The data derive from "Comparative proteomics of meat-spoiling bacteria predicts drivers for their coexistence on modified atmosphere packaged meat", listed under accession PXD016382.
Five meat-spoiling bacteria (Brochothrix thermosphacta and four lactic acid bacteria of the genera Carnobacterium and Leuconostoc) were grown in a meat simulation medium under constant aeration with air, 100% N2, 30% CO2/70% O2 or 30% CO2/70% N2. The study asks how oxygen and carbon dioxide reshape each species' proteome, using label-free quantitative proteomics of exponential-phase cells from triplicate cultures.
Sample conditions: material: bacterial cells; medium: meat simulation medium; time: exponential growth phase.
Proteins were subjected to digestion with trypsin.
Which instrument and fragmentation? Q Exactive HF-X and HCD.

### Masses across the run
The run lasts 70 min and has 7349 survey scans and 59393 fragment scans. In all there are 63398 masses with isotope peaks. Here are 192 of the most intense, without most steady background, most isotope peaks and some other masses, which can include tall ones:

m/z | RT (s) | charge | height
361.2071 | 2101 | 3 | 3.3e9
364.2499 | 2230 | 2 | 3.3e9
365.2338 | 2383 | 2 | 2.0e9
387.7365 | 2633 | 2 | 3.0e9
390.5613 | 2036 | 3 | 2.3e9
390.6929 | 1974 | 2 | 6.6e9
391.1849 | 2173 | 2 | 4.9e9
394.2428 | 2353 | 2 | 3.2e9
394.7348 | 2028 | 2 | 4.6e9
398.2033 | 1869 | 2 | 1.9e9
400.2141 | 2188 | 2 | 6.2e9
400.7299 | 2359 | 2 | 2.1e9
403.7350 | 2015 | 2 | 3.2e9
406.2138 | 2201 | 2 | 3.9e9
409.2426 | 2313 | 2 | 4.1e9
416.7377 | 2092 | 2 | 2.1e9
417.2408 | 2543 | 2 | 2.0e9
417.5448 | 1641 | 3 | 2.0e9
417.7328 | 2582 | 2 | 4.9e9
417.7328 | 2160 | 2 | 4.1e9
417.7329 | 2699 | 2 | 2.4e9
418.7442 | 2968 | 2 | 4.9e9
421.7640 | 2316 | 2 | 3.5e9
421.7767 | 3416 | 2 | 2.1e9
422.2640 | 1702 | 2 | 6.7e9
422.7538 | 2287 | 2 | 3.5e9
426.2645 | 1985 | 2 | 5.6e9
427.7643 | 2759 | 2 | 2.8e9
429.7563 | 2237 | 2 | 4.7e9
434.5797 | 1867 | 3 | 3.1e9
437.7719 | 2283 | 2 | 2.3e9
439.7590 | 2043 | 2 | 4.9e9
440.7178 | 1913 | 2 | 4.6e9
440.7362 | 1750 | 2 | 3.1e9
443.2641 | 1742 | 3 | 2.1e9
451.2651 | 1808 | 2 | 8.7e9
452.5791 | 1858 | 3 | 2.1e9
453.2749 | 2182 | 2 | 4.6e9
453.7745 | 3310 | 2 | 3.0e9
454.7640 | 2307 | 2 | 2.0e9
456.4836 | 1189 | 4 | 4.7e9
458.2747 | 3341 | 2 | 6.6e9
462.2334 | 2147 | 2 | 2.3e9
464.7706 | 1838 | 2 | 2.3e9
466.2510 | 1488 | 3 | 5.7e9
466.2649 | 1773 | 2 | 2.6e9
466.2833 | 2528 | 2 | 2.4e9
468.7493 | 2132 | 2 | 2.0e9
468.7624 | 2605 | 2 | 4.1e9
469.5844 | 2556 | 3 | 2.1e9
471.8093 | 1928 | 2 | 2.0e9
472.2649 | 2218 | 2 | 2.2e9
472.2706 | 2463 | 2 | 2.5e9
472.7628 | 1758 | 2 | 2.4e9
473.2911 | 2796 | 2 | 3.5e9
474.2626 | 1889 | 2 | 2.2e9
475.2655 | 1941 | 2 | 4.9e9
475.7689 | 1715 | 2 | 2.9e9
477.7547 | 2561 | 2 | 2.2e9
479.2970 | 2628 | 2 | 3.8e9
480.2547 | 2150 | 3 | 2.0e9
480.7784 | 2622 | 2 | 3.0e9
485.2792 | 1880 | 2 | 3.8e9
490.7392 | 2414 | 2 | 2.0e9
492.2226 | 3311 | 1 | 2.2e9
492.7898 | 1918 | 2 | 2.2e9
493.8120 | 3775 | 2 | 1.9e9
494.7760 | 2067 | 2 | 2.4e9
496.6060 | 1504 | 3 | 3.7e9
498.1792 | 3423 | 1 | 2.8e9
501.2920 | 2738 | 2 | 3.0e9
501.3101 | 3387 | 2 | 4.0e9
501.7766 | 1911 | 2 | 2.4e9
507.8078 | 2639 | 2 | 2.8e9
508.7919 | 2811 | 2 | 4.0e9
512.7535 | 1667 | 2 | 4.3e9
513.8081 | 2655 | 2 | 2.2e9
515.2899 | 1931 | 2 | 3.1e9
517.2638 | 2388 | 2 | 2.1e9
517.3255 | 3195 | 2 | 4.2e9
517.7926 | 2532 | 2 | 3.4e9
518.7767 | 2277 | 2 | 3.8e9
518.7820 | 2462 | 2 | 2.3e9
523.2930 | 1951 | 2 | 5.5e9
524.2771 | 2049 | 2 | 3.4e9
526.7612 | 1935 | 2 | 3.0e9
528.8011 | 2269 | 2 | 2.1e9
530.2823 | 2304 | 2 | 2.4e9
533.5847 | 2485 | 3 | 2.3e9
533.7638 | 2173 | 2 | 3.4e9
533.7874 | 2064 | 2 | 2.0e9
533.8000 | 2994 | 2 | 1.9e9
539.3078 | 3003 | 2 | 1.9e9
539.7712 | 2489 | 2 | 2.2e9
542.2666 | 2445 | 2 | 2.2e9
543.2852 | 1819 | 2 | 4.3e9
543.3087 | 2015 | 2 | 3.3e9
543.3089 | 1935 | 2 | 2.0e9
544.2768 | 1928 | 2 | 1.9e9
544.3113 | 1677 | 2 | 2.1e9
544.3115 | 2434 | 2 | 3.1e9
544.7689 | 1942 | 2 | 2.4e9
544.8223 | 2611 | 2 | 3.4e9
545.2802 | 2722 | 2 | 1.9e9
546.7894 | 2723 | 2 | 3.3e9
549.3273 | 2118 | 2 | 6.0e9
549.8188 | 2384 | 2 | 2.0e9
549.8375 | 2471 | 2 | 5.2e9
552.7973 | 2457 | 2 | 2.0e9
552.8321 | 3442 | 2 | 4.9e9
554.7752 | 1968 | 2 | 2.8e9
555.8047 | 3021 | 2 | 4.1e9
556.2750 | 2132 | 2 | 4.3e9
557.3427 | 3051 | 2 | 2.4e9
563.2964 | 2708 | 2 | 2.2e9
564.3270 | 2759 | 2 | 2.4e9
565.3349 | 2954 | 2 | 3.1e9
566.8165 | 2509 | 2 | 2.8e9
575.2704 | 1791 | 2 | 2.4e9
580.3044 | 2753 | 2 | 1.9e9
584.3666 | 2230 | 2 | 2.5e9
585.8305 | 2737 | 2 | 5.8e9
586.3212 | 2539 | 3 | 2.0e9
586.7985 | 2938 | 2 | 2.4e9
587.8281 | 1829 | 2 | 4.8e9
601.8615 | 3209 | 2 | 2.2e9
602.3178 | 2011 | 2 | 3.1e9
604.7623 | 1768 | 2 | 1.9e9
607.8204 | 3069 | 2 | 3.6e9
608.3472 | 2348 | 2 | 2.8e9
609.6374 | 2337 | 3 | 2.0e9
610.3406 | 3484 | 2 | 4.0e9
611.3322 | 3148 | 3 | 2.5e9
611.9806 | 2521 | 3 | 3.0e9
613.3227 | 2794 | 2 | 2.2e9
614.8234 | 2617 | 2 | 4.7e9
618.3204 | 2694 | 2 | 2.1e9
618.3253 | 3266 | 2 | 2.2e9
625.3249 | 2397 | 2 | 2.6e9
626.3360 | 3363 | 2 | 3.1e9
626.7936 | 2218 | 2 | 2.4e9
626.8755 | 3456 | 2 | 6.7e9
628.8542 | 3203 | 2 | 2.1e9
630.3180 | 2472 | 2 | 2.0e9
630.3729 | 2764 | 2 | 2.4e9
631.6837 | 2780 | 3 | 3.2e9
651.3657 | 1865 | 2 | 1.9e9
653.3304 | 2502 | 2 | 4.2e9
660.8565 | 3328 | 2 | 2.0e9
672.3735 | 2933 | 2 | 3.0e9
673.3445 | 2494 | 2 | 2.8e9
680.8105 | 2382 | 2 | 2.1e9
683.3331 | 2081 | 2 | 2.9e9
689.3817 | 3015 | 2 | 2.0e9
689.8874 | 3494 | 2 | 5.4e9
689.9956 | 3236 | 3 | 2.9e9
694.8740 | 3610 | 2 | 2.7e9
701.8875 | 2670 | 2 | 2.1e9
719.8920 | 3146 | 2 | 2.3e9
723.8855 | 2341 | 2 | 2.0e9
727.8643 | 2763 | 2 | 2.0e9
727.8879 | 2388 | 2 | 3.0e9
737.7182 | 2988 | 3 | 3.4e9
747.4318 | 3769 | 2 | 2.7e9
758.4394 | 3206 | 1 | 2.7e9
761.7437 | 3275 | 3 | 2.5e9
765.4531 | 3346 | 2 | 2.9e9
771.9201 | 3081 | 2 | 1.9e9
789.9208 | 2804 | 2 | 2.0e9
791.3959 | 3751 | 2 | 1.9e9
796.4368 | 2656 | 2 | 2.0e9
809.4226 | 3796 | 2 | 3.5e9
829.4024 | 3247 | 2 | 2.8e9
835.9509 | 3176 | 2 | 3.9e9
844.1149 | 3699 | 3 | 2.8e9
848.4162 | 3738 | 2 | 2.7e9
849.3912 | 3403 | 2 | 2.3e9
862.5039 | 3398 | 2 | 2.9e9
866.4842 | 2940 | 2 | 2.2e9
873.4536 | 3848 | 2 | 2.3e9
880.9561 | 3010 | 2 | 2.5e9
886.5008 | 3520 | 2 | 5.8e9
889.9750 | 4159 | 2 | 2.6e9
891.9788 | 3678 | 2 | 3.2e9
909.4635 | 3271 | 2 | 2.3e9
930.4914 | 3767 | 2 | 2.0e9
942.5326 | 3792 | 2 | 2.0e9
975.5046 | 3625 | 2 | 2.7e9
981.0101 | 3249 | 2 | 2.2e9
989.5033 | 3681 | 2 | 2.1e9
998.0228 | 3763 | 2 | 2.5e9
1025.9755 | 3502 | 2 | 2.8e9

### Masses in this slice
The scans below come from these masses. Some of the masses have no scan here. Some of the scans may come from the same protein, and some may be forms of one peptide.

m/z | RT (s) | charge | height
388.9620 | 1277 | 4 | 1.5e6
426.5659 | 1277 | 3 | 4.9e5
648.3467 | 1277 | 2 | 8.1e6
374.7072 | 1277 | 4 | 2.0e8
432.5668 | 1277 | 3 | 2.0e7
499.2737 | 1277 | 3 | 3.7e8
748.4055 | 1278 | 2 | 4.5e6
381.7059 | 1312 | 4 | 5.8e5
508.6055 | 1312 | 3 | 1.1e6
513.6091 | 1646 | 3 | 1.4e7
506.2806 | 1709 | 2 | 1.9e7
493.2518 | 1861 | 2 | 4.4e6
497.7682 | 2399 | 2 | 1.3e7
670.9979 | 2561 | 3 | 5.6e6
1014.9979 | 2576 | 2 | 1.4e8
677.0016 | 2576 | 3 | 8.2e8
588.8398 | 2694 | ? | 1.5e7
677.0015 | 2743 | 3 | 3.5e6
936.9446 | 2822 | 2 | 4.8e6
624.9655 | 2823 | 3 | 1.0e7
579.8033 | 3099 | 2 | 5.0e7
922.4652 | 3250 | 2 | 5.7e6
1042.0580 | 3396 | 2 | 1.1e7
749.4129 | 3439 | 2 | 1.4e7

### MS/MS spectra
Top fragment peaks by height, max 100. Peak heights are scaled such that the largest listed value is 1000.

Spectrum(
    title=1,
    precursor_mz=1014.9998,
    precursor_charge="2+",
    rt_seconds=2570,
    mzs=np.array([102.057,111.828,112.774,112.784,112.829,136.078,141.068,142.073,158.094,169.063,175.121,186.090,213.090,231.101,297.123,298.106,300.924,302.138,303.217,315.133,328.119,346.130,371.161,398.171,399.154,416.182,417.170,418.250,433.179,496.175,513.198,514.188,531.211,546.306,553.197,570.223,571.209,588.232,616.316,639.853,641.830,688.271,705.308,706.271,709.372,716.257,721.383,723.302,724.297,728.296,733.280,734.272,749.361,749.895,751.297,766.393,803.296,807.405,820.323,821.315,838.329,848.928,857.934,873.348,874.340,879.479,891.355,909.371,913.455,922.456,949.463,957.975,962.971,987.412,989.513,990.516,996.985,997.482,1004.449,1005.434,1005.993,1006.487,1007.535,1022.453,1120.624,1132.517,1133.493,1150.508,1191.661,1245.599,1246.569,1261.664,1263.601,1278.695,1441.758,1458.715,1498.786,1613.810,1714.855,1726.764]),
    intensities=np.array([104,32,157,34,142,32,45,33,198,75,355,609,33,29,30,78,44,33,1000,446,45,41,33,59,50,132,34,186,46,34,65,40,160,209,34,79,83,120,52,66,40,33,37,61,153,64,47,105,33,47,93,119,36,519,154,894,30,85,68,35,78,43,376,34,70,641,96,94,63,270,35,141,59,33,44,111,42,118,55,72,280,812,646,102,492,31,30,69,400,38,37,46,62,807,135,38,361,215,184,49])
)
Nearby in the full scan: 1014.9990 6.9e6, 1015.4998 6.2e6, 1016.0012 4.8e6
Peptide candidates:
#1 NAETDGYSALQLGYQDKR, probability 99%
Source protein: Large ribosomal subunit protein uL3 (rplC, A0A9Q3SXV7)
Ions assigned: 175.121 is y1, 303.217 is y2, 418.250 is y3, 546.306 is y4, 709.372 is y5, 766.393 is y6, 879.479 is y7, 1007.535 is y8, 1120.624 is y9, 1191.661 is y10, 1278.695 is y11, 639.853 is y11 2+, 1441.758 is y12, 721.383 is y12 2+, 1498.786 is y13, 749.895 is y13 2+, 1613.810 is y14, 807.405 is y14 2+, 1714.855 is y15, 857.934 is y15 2+, 922.456 is y16 2+, 957.975 is y17 2+, 186.090 is b2, 315.133 is b3, 416.182 is b4, 531.211 is b5, 588.232 is b6, 751.297 is b7, 838.329 is b8, 909.371 is b9, 1022.453 is b10, 1150.508 is b11, 1263.601 is b12, 1726.764 is b16, 749.361 is y6-NH3, 990.516 is y8-NH3, 1261.664 is y11-NH3, 848.928 is y15-H2O 2+, 913.455 is y16-H2O 2+, 949.463 is y17-NH3 2+, 169.063 is b2-NH3, 297.123 is b3-H2O, 298.106 is b3-NH3, 398.171 is b4-H2O, 399.154 is b4-NH3, 513.198 is b5-H2O, 514.188 is b5-NH3, 570.223 is b6-H2O, 571.209 is b6-NH3, 734.272 is b7-NH3, 820.323 is b8-H2O, 891.355 is b9-H2O, 1004.449 is b10-H2O, 1005.434 is b10-NH3, 1133.493 is b11-NH3, 1245.599 is b12-H2O, 1246.569 is b12-NH3, 158.094 is a2, 723.302 is a7, 1005.993 is p-H2O 2+, 1006.487 is p-NH3 2+, 213.090 is int. ET-H2O, 231.101 is int. ET, 302.138 is int. AET, 328.119 is int. ETD-H2O, 346.130 is int. ETD, 102.057 is imm E, 136.078 is imm Y

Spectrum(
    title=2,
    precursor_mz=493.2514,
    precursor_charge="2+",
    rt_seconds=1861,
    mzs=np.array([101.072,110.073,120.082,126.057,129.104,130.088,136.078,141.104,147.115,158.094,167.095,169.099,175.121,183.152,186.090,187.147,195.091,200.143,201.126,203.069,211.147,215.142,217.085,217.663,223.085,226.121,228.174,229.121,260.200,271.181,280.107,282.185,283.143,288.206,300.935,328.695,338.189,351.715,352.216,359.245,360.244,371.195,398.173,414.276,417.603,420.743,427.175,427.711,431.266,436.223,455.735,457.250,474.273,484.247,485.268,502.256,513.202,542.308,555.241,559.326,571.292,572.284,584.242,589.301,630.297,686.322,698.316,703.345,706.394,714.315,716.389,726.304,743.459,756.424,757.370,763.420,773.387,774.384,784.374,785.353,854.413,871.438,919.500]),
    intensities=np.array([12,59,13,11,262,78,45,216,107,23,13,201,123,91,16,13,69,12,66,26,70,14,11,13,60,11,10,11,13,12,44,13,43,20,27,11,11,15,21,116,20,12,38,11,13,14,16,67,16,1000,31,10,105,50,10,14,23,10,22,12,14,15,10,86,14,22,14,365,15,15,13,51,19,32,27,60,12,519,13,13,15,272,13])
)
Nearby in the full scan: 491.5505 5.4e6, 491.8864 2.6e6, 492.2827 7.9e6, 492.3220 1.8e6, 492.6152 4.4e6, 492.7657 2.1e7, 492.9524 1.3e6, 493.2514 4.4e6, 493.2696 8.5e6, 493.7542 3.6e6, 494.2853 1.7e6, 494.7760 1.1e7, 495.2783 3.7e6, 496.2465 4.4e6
Peptide candidates:
#1 (+27.99)-GHGFQGNIK, probability 40%
Source protein: Large ribosomal subunit protein uL3 (rplC, A0A9Q3SXV7), if the peptide is right
Ions assigned: 147.115 is y1, 260.200 is y2, 431.266 is y4, 559.326 is y5, 706.394 is y6, 763.420 is y7, 223.085 is b2, 280.107 is b3, 427.175 is b4, 555.241 is b5, 726.304 is b7, 129.104 is y1-H2O, 130.088 is y1-NH3, 195.091 is a2, 484.247 is p-H2O 2+, 101.072 is imm Q, 110.073 is imm H, 120.082 is imm F

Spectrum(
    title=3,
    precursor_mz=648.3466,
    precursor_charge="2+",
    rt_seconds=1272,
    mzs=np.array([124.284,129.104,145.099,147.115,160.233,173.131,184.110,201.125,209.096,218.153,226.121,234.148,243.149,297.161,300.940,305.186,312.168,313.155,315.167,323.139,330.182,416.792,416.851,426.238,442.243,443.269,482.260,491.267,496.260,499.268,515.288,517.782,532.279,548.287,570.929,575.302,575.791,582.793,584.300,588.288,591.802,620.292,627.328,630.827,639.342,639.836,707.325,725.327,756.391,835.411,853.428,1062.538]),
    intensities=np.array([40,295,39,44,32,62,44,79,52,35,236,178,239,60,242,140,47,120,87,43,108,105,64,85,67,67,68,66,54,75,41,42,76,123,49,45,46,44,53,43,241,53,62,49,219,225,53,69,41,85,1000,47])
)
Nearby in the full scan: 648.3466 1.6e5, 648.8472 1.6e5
Peptide candidates:
#1 LSNKPEQGHASK, probability 99%
Source protein: Large ribosomal subunit protein uL3 (rplC, A0A9Q3SXV7)
Ions assigned: 147.115 is y1, 234.148 is y2, 305.186 is y3, 442.243 is y4, 499.268 is y5, 627.328 is y6, 853.428 is y8, 491.267 is y9 2+, 548.287 is y10 2+, 591.802 is y11 2+, 201.125 is b2, 315.167 is b3, 443.269 is b4, 496.260 is b9 2+, 1062.538 is b10, 575.302 is b11 2+, 129.104 is y1-H2O, 835.411 is y8-H2O, 482.260 is y9-H2O 2+, 582.793 is y11-H2O 2+, 297.161 is b3-H2O, 426.238 is b4-NH3, 173.131 is a2, 639.342 is p-H2O 2+, 639.836 is p-NH3 2+, 243.149 is int. NK, 312.168 is int. SNK-H2O, 330.182 is int. SNK

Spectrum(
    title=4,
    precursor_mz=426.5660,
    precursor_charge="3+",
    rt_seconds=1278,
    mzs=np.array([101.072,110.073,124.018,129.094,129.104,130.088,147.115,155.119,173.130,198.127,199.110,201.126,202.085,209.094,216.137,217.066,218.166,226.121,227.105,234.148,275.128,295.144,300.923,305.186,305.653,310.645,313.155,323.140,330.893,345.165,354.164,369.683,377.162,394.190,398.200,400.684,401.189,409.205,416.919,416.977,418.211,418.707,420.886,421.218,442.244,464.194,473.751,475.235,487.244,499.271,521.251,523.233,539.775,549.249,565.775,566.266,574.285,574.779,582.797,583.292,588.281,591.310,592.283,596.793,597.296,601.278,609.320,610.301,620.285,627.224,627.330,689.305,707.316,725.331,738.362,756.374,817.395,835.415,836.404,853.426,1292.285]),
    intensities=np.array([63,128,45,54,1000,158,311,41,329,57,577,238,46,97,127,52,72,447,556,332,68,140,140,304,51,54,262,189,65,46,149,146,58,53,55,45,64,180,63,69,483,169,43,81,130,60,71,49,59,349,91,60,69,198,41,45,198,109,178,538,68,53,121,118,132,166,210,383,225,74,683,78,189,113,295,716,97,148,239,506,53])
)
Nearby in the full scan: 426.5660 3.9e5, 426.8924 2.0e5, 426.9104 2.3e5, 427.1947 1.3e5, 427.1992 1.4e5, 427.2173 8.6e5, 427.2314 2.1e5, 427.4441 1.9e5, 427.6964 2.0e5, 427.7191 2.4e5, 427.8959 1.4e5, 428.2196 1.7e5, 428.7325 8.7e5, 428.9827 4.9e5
Peptide candidates: no confident match

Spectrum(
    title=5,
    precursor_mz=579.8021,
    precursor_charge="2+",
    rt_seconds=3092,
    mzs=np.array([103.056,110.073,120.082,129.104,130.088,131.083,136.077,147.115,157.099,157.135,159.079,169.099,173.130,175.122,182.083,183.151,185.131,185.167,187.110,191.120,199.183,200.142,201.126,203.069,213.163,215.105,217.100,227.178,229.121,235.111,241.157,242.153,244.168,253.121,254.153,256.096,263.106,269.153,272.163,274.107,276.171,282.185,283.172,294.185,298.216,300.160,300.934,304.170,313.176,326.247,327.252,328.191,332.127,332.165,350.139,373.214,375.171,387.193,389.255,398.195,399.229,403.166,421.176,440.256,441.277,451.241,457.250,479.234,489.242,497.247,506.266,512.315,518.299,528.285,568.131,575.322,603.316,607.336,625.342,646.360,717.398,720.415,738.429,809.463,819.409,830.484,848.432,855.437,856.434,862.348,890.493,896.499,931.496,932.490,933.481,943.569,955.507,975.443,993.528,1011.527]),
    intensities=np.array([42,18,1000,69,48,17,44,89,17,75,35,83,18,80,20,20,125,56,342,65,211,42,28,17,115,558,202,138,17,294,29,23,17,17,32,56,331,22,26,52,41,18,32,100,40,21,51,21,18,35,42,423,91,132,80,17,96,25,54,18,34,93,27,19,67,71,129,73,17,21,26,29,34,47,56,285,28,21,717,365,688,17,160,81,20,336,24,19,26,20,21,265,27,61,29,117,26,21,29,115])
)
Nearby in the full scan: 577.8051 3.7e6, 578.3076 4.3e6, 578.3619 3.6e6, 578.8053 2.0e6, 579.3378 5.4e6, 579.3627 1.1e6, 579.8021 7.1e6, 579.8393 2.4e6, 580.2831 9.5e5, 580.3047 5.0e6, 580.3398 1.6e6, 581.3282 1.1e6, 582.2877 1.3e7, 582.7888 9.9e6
Peptide candidates:
#1 FDSALPAYFK, probability 99%
Source protein: Pseudouridine synthase (C122C_0330, A0A9Q3SXQ6)
Ions assigned: 147.115 is y1, 294.185 is y2, 457.250 is y3, 528.285 is y4, 625.342 is y5, 313.176 is y5 2+, 738.429 is y6, 809.463 is y7, 896.499 is y8, 1011.527 is y9, 506.266 is y9 2+, 263.106 is b2, 350.139 is b3, 421.176 is b4, 129.104 is y1-H2O, 130.088 is y1-NH3, 332.127 is b3-H2O, 403.166 is b4-H2O, 235.111 is a2, 254.153 is int. SAL-H2O, 256.096 is int. DSA-H2O, 272.163 is int. SAL, 274.107 is int. DSA, 282.185 is int. ALP, 332.165 is int. PAY, 387.193 is int. DSAL, 479.234 is int. PAYF, 120.082 is imm F, 136.077 is imm Y
Apparently also in the isolation window: DVLLAAGELTR (2+), giving 175.122 is y1, 215.105 is b2, 276.171 is y2, 328.191 is b3, 389.255 is y3, 441.277 is b4, 512.315 is b5, 518.299 is y4, 575.322 is y5, 646.360 is y6, 717.398 is y7, 830.484 is y8, 943.569 is y9

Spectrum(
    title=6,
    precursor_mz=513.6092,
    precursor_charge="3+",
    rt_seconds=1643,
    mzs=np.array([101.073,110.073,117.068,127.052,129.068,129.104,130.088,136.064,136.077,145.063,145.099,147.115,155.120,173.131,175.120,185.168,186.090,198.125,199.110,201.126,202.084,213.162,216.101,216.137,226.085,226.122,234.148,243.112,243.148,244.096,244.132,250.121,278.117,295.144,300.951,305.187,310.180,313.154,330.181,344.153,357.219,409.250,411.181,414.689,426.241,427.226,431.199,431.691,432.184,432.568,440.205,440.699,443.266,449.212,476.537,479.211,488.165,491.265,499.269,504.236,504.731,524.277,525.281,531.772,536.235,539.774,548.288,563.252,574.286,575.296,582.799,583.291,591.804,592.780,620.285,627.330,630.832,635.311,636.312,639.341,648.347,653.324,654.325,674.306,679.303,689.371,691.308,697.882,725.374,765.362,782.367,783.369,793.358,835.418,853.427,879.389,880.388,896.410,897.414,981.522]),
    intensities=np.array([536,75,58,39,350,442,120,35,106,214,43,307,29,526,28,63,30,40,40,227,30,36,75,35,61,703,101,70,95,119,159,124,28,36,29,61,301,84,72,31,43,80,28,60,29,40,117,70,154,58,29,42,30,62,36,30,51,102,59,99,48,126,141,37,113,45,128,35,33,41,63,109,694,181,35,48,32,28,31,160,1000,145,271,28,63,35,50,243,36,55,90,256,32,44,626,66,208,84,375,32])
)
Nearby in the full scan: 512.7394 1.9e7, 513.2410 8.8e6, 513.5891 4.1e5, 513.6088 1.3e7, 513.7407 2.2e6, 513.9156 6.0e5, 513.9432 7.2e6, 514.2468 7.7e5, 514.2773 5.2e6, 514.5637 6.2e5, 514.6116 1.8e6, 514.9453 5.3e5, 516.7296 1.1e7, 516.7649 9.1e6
Compared with scan 3, this peptide measures about 243.13 Da heavier. Shared peaks include scan 3's y2, y3, y5, y6, y8, y9 2+, y10 2+ and y11 2+.
Peptide candidates:
#1 (+43.01)-TVLSNKPEQGHASK, probability 90%
Source protein: Large ribosomal subunit protein uL3 (rplC, A0A9Q3SXV7)
Ions assigned: 147.115 is y1, 234.148 is y2, 305.187 is y3, 499.269 is y5, 627.330 is y6, 853.427 is y8, 981.522 is y9, 491.265 is y9 2+, 548.288 is y10 2+, 591.804 is y11 2+, 648.347 is y12 2+, 432.568 is y12 3+, 697.882 is y13 2+, 145.063 is b1, 244.132 is b2, 357.219 is b3, 129.104 is y1-H2O, 130.088 is y1-NH3, 835.418 is y8-H2O, 539.774 is y10-NH3 2+, 582.799 is y11-H2O 2+, 583.291 is y11-NH3 2+, 639.341 is y12-H2O 2+, 689.371 is y13-NH3 2+, 226.122 is b2-H2O, 426.241 is b4-H2O, 117.068 is a1, 216.137 is a2, 173.131 is int. LS-CO, 185.168 is int. VL-CO, 186.090 is int. QG, 201.126 is int. LS, 202.084 is int. SN, 213.162 is int. VL, 243.148 is int. NK, 330.181 is int. SNK, 443.266 is int. LSNK, 620.285 is int. PEQGHA, 101.073 is imm Q, 110.073 is imm H

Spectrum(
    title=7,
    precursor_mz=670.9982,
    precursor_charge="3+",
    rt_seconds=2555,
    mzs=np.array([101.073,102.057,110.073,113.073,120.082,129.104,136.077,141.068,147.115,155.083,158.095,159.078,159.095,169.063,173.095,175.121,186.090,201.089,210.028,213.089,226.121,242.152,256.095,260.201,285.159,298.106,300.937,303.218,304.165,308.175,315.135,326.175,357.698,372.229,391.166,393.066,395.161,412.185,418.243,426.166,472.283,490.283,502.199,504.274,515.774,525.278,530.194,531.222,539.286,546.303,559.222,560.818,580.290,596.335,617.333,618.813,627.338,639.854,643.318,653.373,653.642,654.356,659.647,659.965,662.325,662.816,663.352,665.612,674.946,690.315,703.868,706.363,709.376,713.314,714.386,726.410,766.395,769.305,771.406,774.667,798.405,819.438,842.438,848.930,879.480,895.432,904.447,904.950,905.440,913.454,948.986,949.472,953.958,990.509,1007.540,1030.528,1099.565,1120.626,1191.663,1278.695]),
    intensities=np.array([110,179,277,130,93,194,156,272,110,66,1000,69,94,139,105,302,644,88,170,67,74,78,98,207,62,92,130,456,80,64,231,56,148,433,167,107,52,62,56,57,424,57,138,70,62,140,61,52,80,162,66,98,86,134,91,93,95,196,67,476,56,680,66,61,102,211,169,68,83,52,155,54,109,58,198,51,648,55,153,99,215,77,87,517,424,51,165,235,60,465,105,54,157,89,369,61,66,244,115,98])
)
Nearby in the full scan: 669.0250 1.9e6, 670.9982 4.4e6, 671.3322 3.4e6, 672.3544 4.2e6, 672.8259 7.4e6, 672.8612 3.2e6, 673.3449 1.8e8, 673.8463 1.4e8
Compared with scan 1, this peptide measures about 18.01 Da lighter. The peaks in common include scan 1's y5, y6, y7, y8, y9, y10, y11 and y11 2+. Moved by the same mass, divided by the ion's charge: scan 1's y14 2+ to 798.405, y15 2+ to 848.930, y16 2+ to 913.454.
Peptide candidates:
#1 NAETD(-18.01)GYSALQLGYQDKR, probability 80%
Source protein: Large ribosomal subunit protein uL3 (rplC, A0A9Q3SXV7), if the peptide is right
Ions assigned: 175.121 is y1, 303.218 is y2, 418.243 is y3, 546.303 is y4, 709.376 is y5, 766.395 is y6, 879.480 is y7, 1007.540 is y8, 504.274 is y8 2+, 1120.626 is y9, 560.818 is y9 2+, 1191.663 is y10, 596.335 is y10 2+, 1278.695 is y11, 639.854 is y11 2+, 798.405 is y14 2+, 848.930 is y15 2+, 913.454 is y16 2+, 186.090 is b2, 315.135 is b3, 990.509 is y8-NH3, 904.447 is y16-H2O 2+, 169.063 is b2-NH3, 298.106 is b3-NH3, 158.095 is a2, 141.068 is int. SA-H2O, 159.078 is int. SA, 173.095 is int. AE-CO, 201.089 is int. AE, 242.152 is int. LQ, 256.095 is int. TD(-18.01)G, 101.073 is imm Q, 102.057 is imm E, 136.077 is imm Y, 904.950 is y16-H2O 2+ iso1

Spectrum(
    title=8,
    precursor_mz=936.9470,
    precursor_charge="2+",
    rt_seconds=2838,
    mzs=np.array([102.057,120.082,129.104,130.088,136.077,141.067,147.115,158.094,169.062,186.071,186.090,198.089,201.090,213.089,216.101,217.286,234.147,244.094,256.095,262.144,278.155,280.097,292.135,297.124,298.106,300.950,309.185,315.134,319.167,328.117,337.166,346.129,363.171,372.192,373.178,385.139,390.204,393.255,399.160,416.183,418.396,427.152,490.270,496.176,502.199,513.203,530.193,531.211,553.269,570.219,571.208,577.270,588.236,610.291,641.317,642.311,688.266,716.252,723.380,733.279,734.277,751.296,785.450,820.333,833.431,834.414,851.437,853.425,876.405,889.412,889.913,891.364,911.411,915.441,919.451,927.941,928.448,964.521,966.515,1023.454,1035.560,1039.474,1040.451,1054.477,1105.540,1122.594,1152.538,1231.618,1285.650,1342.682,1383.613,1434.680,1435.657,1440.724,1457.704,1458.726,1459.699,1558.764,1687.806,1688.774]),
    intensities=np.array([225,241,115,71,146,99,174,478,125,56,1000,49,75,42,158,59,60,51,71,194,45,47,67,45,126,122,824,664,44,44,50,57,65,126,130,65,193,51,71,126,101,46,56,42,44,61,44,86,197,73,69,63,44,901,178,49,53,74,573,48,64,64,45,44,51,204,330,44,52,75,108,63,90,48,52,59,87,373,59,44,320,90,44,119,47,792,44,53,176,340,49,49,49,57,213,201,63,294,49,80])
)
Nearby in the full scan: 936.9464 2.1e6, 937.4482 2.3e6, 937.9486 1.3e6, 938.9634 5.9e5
Compared with scan 1, this peptide measures about 156.11 Da lighter. Shared peaks include that scan's b2, b3, b4, b5, b6 and b7. Moved by the same mass: scan 1's y2 to 147.115 (y1 here), y3 to 262.144 (y2 here), y4 to 390.204 (y3 here), y5 to 553.269 (y4 here), y6 to 610.291 (y5 here).
Peptide candidates:
#1 NAETDGYSALQLGYQDK, probability 99%
Source protein: Large ribosomal subunit protein uL3 (rplC, A0A9Q3SXV7)
Ions assigned: 147.115 is y1, 262.144 is y2, 390.204 is y3, 553.269 is y4, 610.291 is y5, 723.380 is y6, 851.437 is y7, 964.521 is y8, 1035.560 is y9, 1122.594 is y10, 1285.650 is y11, 1342.682 is y12, 1457.704 is y13, 1558.764 is y14, 1687.806 is y15, 186.090 is b2, 315.134 is b3, 416.183 is b4, 531.211 is b5, 588.236 is b6, 751.296 is b7, 129.104 is y1-H2O, 130.088 is y1-NH3, 372.192 is y3-H2O, 373.178 is y3-NH3, 833.431 is y7-H2O, 834.414 is y7-NH3, 169.062 is b2-NH3, 297.124 is b3-H2O, 298.106 is b3-NH3, 399.160 is b4-NH3, 513.203 is b5-H2O, 570.219 is b6-H2O, 571.208 is b6-NH3, 734.277 is b7-NH3, 891.364 is b9-H2O, 158.094 is a2, 927.941 is p-H2O 2+, 201.090 is int. AE, 216.101 is int. QD-CO, 244.094 is int. QD, 292.135 is int. YQ, 328.117 is int. ETD-H2O, 346.129 is int. ETD, 102.057 is imm E, 136.077 is imm Y, 928.448 is p-H2O 2+ iso1

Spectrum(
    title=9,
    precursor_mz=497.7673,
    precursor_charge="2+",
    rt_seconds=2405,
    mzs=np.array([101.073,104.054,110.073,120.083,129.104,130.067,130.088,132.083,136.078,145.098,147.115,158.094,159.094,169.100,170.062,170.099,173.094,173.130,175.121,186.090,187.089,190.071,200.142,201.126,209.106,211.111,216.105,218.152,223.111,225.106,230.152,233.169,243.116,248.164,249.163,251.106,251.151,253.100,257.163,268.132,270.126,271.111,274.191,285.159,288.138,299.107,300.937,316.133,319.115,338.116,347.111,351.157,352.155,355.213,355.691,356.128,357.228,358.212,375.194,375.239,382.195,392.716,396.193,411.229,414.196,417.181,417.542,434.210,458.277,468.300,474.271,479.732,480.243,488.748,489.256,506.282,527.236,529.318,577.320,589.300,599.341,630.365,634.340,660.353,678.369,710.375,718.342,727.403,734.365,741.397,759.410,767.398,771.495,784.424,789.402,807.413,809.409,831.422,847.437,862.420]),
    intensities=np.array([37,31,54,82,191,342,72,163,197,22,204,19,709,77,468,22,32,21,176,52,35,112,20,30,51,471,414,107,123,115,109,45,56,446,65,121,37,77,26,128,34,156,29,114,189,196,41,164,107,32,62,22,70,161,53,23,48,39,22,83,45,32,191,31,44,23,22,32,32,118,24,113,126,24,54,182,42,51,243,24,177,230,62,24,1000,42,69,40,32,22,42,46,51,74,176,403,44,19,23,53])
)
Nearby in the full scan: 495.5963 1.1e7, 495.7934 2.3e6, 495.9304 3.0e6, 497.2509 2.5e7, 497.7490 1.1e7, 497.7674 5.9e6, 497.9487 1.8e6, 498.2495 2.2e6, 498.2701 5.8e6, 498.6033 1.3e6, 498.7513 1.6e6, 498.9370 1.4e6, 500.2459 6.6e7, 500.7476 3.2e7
Peptide candidates:
#1 LN(-17.03)GQMLHAK, probability 75%
Source protein: Pseudouridine synthase (C122C_0330, A0A9Q3SXQ6), if the peptide is right
Ions assigned: 147.115 is y1, 218.152 is y2, 355.213 is y3, 468.300 is y4, 599.341 is y5, 727.403 is y6, 784.424 is y7, 392.716 is y7 2+, 211.111 is b2, 268.132 is b3, 396.193 is b4, 527.236 is b5, 129.104 is y1-H2O, 130.088 is y1-NH3, 200.142 is y2-H2O, 201.126 is y2-NH3, 710.375 is y6-NH3, 355.691 is y6-NH3 2+, 767.398 is y7-NH3, 251.106 is b3-NH3, 489.256 is p-NH3 2+, 382.195 is int. MLH, 101.073 is imm Q, 104.054 is imm M, 110.073 is imm H

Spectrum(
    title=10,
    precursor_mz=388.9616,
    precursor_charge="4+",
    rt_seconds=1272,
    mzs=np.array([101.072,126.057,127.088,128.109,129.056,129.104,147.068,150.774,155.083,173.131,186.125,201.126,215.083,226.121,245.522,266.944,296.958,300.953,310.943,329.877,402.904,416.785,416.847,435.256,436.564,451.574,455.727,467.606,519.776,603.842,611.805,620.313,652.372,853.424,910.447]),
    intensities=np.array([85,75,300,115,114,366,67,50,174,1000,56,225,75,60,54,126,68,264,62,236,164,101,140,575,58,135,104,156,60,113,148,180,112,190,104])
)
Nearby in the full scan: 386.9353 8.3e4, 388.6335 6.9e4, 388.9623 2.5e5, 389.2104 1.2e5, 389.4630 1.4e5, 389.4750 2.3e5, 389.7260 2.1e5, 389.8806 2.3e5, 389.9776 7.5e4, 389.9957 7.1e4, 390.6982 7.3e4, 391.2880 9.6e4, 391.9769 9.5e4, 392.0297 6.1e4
Peptide candidates:
#1 TVLSNKPEQGH(+57.02)ASK, probability 30%
#2 TVLSNKPE(+57.02)QGHASK, probability 5%
The peaks do not settle the modification site.
Source protein: Large ribosomal subunit protein uL3 (rplC, A0A9Q3SXV7), if the peptide is right
Ions assigned (top candidate): 910.447 is y8, 455.727 is y8 2+, 519.776 is y9 2+, 620.313 is y11 2+, 451.574 is y12 3+, 201.126 is b2, 129.104 is y1-H2O, 611.805 is y11-NH3 2+, 173.131 is a2, 101.072 is imm Q

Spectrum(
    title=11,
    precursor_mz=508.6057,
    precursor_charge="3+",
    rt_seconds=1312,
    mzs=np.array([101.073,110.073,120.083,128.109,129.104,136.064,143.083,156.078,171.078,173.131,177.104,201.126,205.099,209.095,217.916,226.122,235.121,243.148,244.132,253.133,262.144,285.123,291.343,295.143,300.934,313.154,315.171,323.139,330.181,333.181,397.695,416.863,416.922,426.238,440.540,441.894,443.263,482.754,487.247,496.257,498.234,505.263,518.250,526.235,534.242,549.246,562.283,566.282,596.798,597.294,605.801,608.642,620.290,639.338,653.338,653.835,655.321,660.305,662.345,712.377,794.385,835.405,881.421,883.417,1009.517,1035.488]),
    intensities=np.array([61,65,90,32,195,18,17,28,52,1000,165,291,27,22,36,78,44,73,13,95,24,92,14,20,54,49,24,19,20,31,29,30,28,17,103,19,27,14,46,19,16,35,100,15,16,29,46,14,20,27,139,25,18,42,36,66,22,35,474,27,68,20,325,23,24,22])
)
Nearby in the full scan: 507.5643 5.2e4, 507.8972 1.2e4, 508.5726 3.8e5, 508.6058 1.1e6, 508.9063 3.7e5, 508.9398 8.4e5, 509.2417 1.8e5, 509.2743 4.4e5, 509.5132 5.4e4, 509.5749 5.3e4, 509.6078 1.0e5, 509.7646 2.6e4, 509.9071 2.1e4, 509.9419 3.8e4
Peptide candidates:
#1 TVLSNKPEQGHAS(+27.99)K, probability 90%
Source protein: Large ribosomal subunit protein uL3 (rplC, A0A9Q3SXV7)
Ions assigned: 262.144 is y2, 333.181 is y3, 655.321 is y6, 881.421 is y8, 1009.517 is y9, 505.263 is y9 2+, 562.283 is y10 2+, 605.801 is y11 2+, 662.345 is y12 2+, 201.126 is b2, 129.104 is y1-H2O, 244.132 is y2-H2O, 315.171 is y3-H2O, 496.257 is y9-H2O 2+, 596.798 is y11-H2O 2+, 597.294 is y11-NH3 2+, 653.338 is y12-H2O 2+, 653.835 is y12-NH3 2+, 426.238 is b8-H2O 2+, 173.131 is a2, 243.148 is int. NK, 330.181 is int. SNK, 443.263 is int. LSNK, 549.246 is int. PEQGH, 620.290 is int. PEQGHA, 101.073 is imm Q, 110.073 is imm H

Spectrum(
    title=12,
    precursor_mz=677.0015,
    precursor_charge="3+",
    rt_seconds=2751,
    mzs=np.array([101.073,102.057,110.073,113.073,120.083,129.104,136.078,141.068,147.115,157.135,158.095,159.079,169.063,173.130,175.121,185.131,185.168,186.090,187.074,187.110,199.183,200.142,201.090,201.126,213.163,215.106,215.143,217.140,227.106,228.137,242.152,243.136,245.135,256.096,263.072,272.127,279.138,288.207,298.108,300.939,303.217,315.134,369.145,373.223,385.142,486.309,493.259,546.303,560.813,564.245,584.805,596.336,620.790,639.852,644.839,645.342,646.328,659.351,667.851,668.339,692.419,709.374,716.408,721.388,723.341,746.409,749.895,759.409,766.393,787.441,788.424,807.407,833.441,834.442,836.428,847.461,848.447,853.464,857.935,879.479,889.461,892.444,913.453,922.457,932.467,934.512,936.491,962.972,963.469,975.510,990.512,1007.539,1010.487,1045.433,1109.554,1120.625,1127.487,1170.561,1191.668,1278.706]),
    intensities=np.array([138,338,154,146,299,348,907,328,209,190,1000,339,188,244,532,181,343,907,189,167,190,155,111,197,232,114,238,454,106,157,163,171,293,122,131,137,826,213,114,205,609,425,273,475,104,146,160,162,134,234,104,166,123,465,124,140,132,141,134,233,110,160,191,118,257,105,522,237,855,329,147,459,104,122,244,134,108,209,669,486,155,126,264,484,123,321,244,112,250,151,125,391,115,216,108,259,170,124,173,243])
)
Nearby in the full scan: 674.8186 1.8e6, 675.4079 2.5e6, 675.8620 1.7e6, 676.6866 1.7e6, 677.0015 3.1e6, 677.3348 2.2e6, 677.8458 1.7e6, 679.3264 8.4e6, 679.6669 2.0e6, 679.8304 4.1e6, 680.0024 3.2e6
The same neutral mass as scan 1, in a different charge state, but 3 min later. Recurring here: that scan's y10, y11, y11 2+, y12 2+, y13 2+, y14 2+, y15 2+ and y16 2+.
Peptide candidates:
#1 NAETDGYSALQLGYQDKR, probability 99%
Source protein: Large ribosomal subunit protein uL3 (rplC, A0A9Q3SXV7)
Ions assigned: 175.121 is y1, 303.217 is y2, 546.303 is y4, 709.374 is y5, 766.393 is y6, 879.479 is y7, 1007.539 is y8, 1120.625 is y9, 560.813 is y9 2+, 1191.668 is y10, 596.336 is y10 2+, 1278.706 is y11, 639.852 is y11 2+, 721.388 is y12 2+, 749.895 is y13 2+, 807.407 is y14 2+, 857.935 is y15 2+, 922.457 is y16 2+, 186.090 is b2, 315.134 is b3, 990.512 is y8-NH3, 913.453 is y16-H2O 2+, 169.063 is b2-NH3, 298.108 is b3-NH3, 158.095 is a2, 141.068 is int. SA-H2O, 157.135 is int. AL-CO, 159.079 is int. SA, 185.131 is int. AL, 201.090 is int. AE, 242.152 is int. LQ, 101.073 is imm Q, 102.057 is imm E, 136.078 is imm Y

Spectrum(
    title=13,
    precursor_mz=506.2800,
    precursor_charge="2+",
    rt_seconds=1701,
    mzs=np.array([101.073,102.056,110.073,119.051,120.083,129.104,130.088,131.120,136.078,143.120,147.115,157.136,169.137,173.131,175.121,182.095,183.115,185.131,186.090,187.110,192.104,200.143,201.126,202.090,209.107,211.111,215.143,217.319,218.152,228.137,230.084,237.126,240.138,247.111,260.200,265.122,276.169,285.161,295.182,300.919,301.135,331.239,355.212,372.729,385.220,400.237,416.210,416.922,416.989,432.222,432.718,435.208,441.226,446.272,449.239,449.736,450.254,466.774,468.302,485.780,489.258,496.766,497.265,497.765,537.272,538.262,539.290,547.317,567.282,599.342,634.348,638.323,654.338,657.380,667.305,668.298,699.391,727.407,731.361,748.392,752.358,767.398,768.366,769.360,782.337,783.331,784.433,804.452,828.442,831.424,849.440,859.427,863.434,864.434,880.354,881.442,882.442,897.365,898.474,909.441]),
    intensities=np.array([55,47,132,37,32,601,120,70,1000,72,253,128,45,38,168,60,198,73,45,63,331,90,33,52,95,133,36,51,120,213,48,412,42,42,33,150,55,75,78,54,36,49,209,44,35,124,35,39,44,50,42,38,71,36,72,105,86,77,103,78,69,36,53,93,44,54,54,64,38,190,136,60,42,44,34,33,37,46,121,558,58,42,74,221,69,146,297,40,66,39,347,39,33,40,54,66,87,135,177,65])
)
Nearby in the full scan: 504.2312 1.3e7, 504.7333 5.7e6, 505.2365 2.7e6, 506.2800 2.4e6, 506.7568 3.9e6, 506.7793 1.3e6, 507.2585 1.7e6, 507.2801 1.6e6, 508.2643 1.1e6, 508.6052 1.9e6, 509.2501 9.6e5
Peptide candidates:
#1 LNGQMLHAK, probability 99%
Source protein: Pseudouridine synthase (C122C_0330, A0A9Q3SXQ6)
Ions assigned: 147.115 is y1, 218.152 is y2, 355.212 is y3, 468.302 is y4, 599.342 is y5, 727.407 is y6, 784.433 is y7, 898.474 is y8, 449.736 is y8 2+, 228.137 is b2, 285.161 is b3, 129.104 is y1-H2O, 130.088 is y1-NH3, 201.126 is y2-NH3, 767.398 is y7-NH3, 881.442 is y8-NH3, 441.226 is y8-NH3 2+, 211.111 is b2-NH3, 200.143 is a2, 497.265 is p-H2O 2+, 497.765 is p-NH3 2+, 101.073 is imm Q, 110.073 is imm H

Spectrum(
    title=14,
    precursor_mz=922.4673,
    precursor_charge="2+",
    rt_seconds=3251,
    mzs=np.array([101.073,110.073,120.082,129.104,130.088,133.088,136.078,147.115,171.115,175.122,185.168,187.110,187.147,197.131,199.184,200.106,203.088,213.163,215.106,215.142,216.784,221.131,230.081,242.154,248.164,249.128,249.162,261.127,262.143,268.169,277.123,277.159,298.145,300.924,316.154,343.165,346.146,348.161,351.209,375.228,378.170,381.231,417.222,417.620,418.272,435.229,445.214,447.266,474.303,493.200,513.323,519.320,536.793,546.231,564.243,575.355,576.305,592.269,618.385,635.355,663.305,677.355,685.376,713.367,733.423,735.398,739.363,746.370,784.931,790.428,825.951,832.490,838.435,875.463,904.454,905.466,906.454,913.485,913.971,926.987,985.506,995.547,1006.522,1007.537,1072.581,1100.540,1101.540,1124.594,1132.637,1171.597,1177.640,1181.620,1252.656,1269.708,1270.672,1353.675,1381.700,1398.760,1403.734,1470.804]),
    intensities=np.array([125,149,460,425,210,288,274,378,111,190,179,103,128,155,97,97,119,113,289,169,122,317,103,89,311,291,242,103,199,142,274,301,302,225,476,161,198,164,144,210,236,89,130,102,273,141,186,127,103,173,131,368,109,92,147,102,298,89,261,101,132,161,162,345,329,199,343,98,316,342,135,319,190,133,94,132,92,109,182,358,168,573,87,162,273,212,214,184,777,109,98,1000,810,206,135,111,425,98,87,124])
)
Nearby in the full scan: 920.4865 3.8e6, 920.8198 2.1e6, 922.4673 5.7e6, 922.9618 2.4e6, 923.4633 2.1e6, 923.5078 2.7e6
Peptide candidates:
#1 VDTFEAGEYVDVTGITK, probability 99%
Source protein: Large ribosomal subunit protein uL3 (rplC, A0A9Q3SXV7)
Ions assigned: 147.115 is y1, 248.164 is y2, 418.272 is y4, 519.320 is y5, 618.385 is y6, 733.423 is y7, 832.490 is y8, 995.547 is y9, 1124.594 is y10, 1181.620 is y11, 1252.656 is y12, 1381.700 is y13, 215.106 is b2, 316.154 is b3, 592.269 is b5, 663.305 is b6, 129.104 is y1-H2O, 130.088 is y1-NH3, 298.145 is b3-H2O, 445.214 is b4-H2O, 187.110 is a2, 348.161 is int. FEA, 378.170 is int. TFE, 493.200 is int. DTFE, 120.082 is imm F, 136.078 is imm Y

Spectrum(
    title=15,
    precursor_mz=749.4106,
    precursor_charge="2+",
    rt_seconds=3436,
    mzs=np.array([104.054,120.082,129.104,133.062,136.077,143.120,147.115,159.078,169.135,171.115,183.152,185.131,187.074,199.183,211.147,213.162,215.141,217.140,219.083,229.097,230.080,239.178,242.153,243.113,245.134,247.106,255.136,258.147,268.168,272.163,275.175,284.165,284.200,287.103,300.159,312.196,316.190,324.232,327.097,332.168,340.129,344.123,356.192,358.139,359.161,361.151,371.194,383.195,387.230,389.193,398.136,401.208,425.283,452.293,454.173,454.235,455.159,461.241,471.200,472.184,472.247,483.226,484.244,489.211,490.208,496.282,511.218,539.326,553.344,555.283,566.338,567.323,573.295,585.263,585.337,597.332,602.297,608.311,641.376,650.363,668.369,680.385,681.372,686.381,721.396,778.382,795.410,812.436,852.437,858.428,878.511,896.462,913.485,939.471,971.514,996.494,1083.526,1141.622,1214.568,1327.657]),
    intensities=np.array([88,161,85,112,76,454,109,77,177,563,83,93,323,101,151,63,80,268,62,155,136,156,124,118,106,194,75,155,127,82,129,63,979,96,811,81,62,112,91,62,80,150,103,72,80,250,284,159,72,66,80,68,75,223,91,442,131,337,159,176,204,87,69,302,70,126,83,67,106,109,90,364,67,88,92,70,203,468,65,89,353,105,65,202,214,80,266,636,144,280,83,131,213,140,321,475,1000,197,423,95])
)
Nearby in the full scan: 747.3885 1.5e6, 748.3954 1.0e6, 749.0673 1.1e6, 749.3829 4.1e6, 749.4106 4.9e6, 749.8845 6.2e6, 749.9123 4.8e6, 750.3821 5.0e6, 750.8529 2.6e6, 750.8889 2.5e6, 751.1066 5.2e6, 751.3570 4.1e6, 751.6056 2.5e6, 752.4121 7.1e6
Peptide candidates:
#1 DALATLTPIIQNNN, probability 99%
Source protein: Pseudouridine synthase (C122C_0330, A0A9Q3SXQ6)
Ions assigned: 133.062 is y1, 247.106 is y2, 361.151 is y3, 489.211 is y4, 602.297 is y5, 812.436 is y7, 913.485 is y8, 187.074 is b2, 300.159 is b3, 371.194 is b4, 472.247 is b5, 585.337 is b6, 686.381 is b7, 229.097 is y2-H2O, 230.080 is y2-NH3, 344.123 is y3-NH3, 471.200 is y4-H2O, 472.184 is y4-NH3, 795.410 is y7-NH3, 896.462 is y8-NH3, 454.235 is b5-H2O, 567.323 is b6-H2O, 668.369 is b7-H2O, 878.511 is b9-H2O, 159.078 is a2, 272.163 is a3, 312.196 is int. LTP, 316.190 is int. TLT, 324.232 is int. PII, 387.230 is int. ATLT, 425.283 is int. LTPI, 452.293 is int. PIIQ, 566.338 is int. PIIQN, 680.385 is int. PIIQNN
Apparently also in the isolation window: GILMSGSMIFGEQK (2+), giving 147.115 is y1, 171.115 is b2, 275.175 is y2, 284.200 is b3, 461.241 is y4, 608.311 is y5, 721.396 is y6, 852.437 is y7, 939.471 is y8, 996.494 is y9, 1083.526 is y10, 1214.568 is y11, 1327.657 is y12

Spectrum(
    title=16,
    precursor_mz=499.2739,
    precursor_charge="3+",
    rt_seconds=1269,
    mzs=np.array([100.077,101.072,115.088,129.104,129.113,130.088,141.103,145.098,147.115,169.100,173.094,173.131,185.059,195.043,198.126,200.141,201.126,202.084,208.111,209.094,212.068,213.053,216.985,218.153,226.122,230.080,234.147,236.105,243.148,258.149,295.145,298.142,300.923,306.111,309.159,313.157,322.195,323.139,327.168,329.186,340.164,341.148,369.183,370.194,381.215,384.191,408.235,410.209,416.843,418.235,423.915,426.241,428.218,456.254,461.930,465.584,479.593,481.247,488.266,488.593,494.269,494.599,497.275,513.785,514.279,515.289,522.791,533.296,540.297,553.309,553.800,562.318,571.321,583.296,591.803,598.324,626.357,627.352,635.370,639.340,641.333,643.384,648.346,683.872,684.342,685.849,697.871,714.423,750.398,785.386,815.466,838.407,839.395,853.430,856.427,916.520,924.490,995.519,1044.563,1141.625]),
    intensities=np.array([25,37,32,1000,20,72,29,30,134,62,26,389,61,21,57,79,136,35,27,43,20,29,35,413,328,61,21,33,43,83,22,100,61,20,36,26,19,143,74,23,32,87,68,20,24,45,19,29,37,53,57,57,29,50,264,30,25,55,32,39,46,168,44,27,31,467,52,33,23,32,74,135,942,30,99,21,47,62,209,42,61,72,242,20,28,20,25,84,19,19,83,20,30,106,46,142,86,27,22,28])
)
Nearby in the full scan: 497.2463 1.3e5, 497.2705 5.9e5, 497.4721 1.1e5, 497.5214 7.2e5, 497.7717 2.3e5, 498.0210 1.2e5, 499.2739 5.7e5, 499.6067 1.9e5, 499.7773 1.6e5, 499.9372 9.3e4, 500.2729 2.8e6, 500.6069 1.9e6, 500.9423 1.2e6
Compared with scan 11, the neutral mass is about 28.00 Da lighter. Shared peaks include scan 11's b2. Shifted by that mass, divided by the ion's charge: scan 11's y2 to 234.147, y8 to 853.430, y11 2+ to 591.803, y12 2+ to 648.346.
Peptide candidates:
#1 TVLSNKPEQGHASK, probability 99%
Source protein: Large ribosomal subunit protein uL3 (rplC, A0A9Q3SXV7)
Ions assigned: 147.115 is y1, 234.147 is y2, 853.430 is y8, 591.803 is y11 2+, 648.346 is y12 2+, 697.871 is y13 2+, 201.126 is b2, 515.289 is b5, 643.384 is b6, 322.195 is b6 2+, 129.104 is y1-H2O, 130.088 is y1-NH3, 583.296 is y11-NH3 2+, 639.340 is y12-H2O 2+, 497.275 is b5-H2O, 626.357 is b6-NH3, 426.241 is b8-H2O 2+, 173.131 is a2, 101.072 is imm Q

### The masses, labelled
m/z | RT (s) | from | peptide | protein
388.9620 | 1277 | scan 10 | TVLSNKPEQGH(+57.02)ASK (only a guess) | rplC, if the peptide is right
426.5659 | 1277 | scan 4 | unassigned | -
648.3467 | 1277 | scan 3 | LSNKPEQGHASK | rplC
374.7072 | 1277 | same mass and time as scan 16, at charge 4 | TVLSNKPEQGHASK | rplC
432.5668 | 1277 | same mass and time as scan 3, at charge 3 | LSNKPEQGHASK | rplC
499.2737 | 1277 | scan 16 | TVLSNKPEQGHASK | rplC
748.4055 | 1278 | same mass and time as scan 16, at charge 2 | TVLSNKPEQGHASK | rplC
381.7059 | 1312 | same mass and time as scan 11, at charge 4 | TVLSNKPEQGHAS(+27.99)K | rplC
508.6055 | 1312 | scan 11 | TVLSNKPEQGHAS(+27.99)K | rplC
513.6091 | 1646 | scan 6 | (+43.01)-TVLSNKPEQGHASK | rplC
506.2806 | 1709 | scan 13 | LNGQMLHAK | Pseudouridine synthase (A0A9Q3SXQ6)
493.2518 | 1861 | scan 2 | (+27.99)-GHGFQGNIK (only a guess) | rplC, if the peptide is right
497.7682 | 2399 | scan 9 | LN(-17.03)GQMLHAK (uncertain) | Pseudouridine synthase (A0A9Q3SXQ6), if the peptide is right
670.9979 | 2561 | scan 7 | NAETD(-18.01)GYSALQLGYQDKR (uncertain) | rplC, if the peptide is right
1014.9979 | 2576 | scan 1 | NAETDGYSALQLGYQDKR | rplC
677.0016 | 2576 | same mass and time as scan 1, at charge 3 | NAETDGYSALQLGYQDKR | rplC
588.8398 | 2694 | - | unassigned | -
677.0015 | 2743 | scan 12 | NAETDGYSALQLGYQDKR | rplC
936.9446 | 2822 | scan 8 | NAETDGYSALQLGYQDK | rplC
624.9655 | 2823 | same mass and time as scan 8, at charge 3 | NAETDGYSALQLGYQDK | rplC
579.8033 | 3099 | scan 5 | FDSALPAYFK | Pseudouridine synthase (A0A9Q3SXQ6)
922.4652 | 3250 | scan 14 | VDTFEAGEYVDVTGITK | rplC
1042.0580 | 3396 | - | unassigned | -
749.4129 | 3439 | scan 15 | DALATLTPIIQNNN | Pseudouridine synthase (A0A9Q3SXQ6)

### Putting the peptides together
- Scans 1, 3, 6, 8, 11, 12, 14 and 16: 5 peptides of Large ribosomal subunit protein uL3 (rplC, A0A9Q3SXV7). These scans cover residues 40-71 and 98-114 of its 227 residues. Scans 2, 7 and 10 may belong here too.
- Scans 5, 13 and 15: 3 peptides of Pseudouridine synthase (C122C_0330, A0A9Q3SXQ6). These scans cover residues 262-270 and 285-308 of its 308 residues. Scan 9 may belong here too.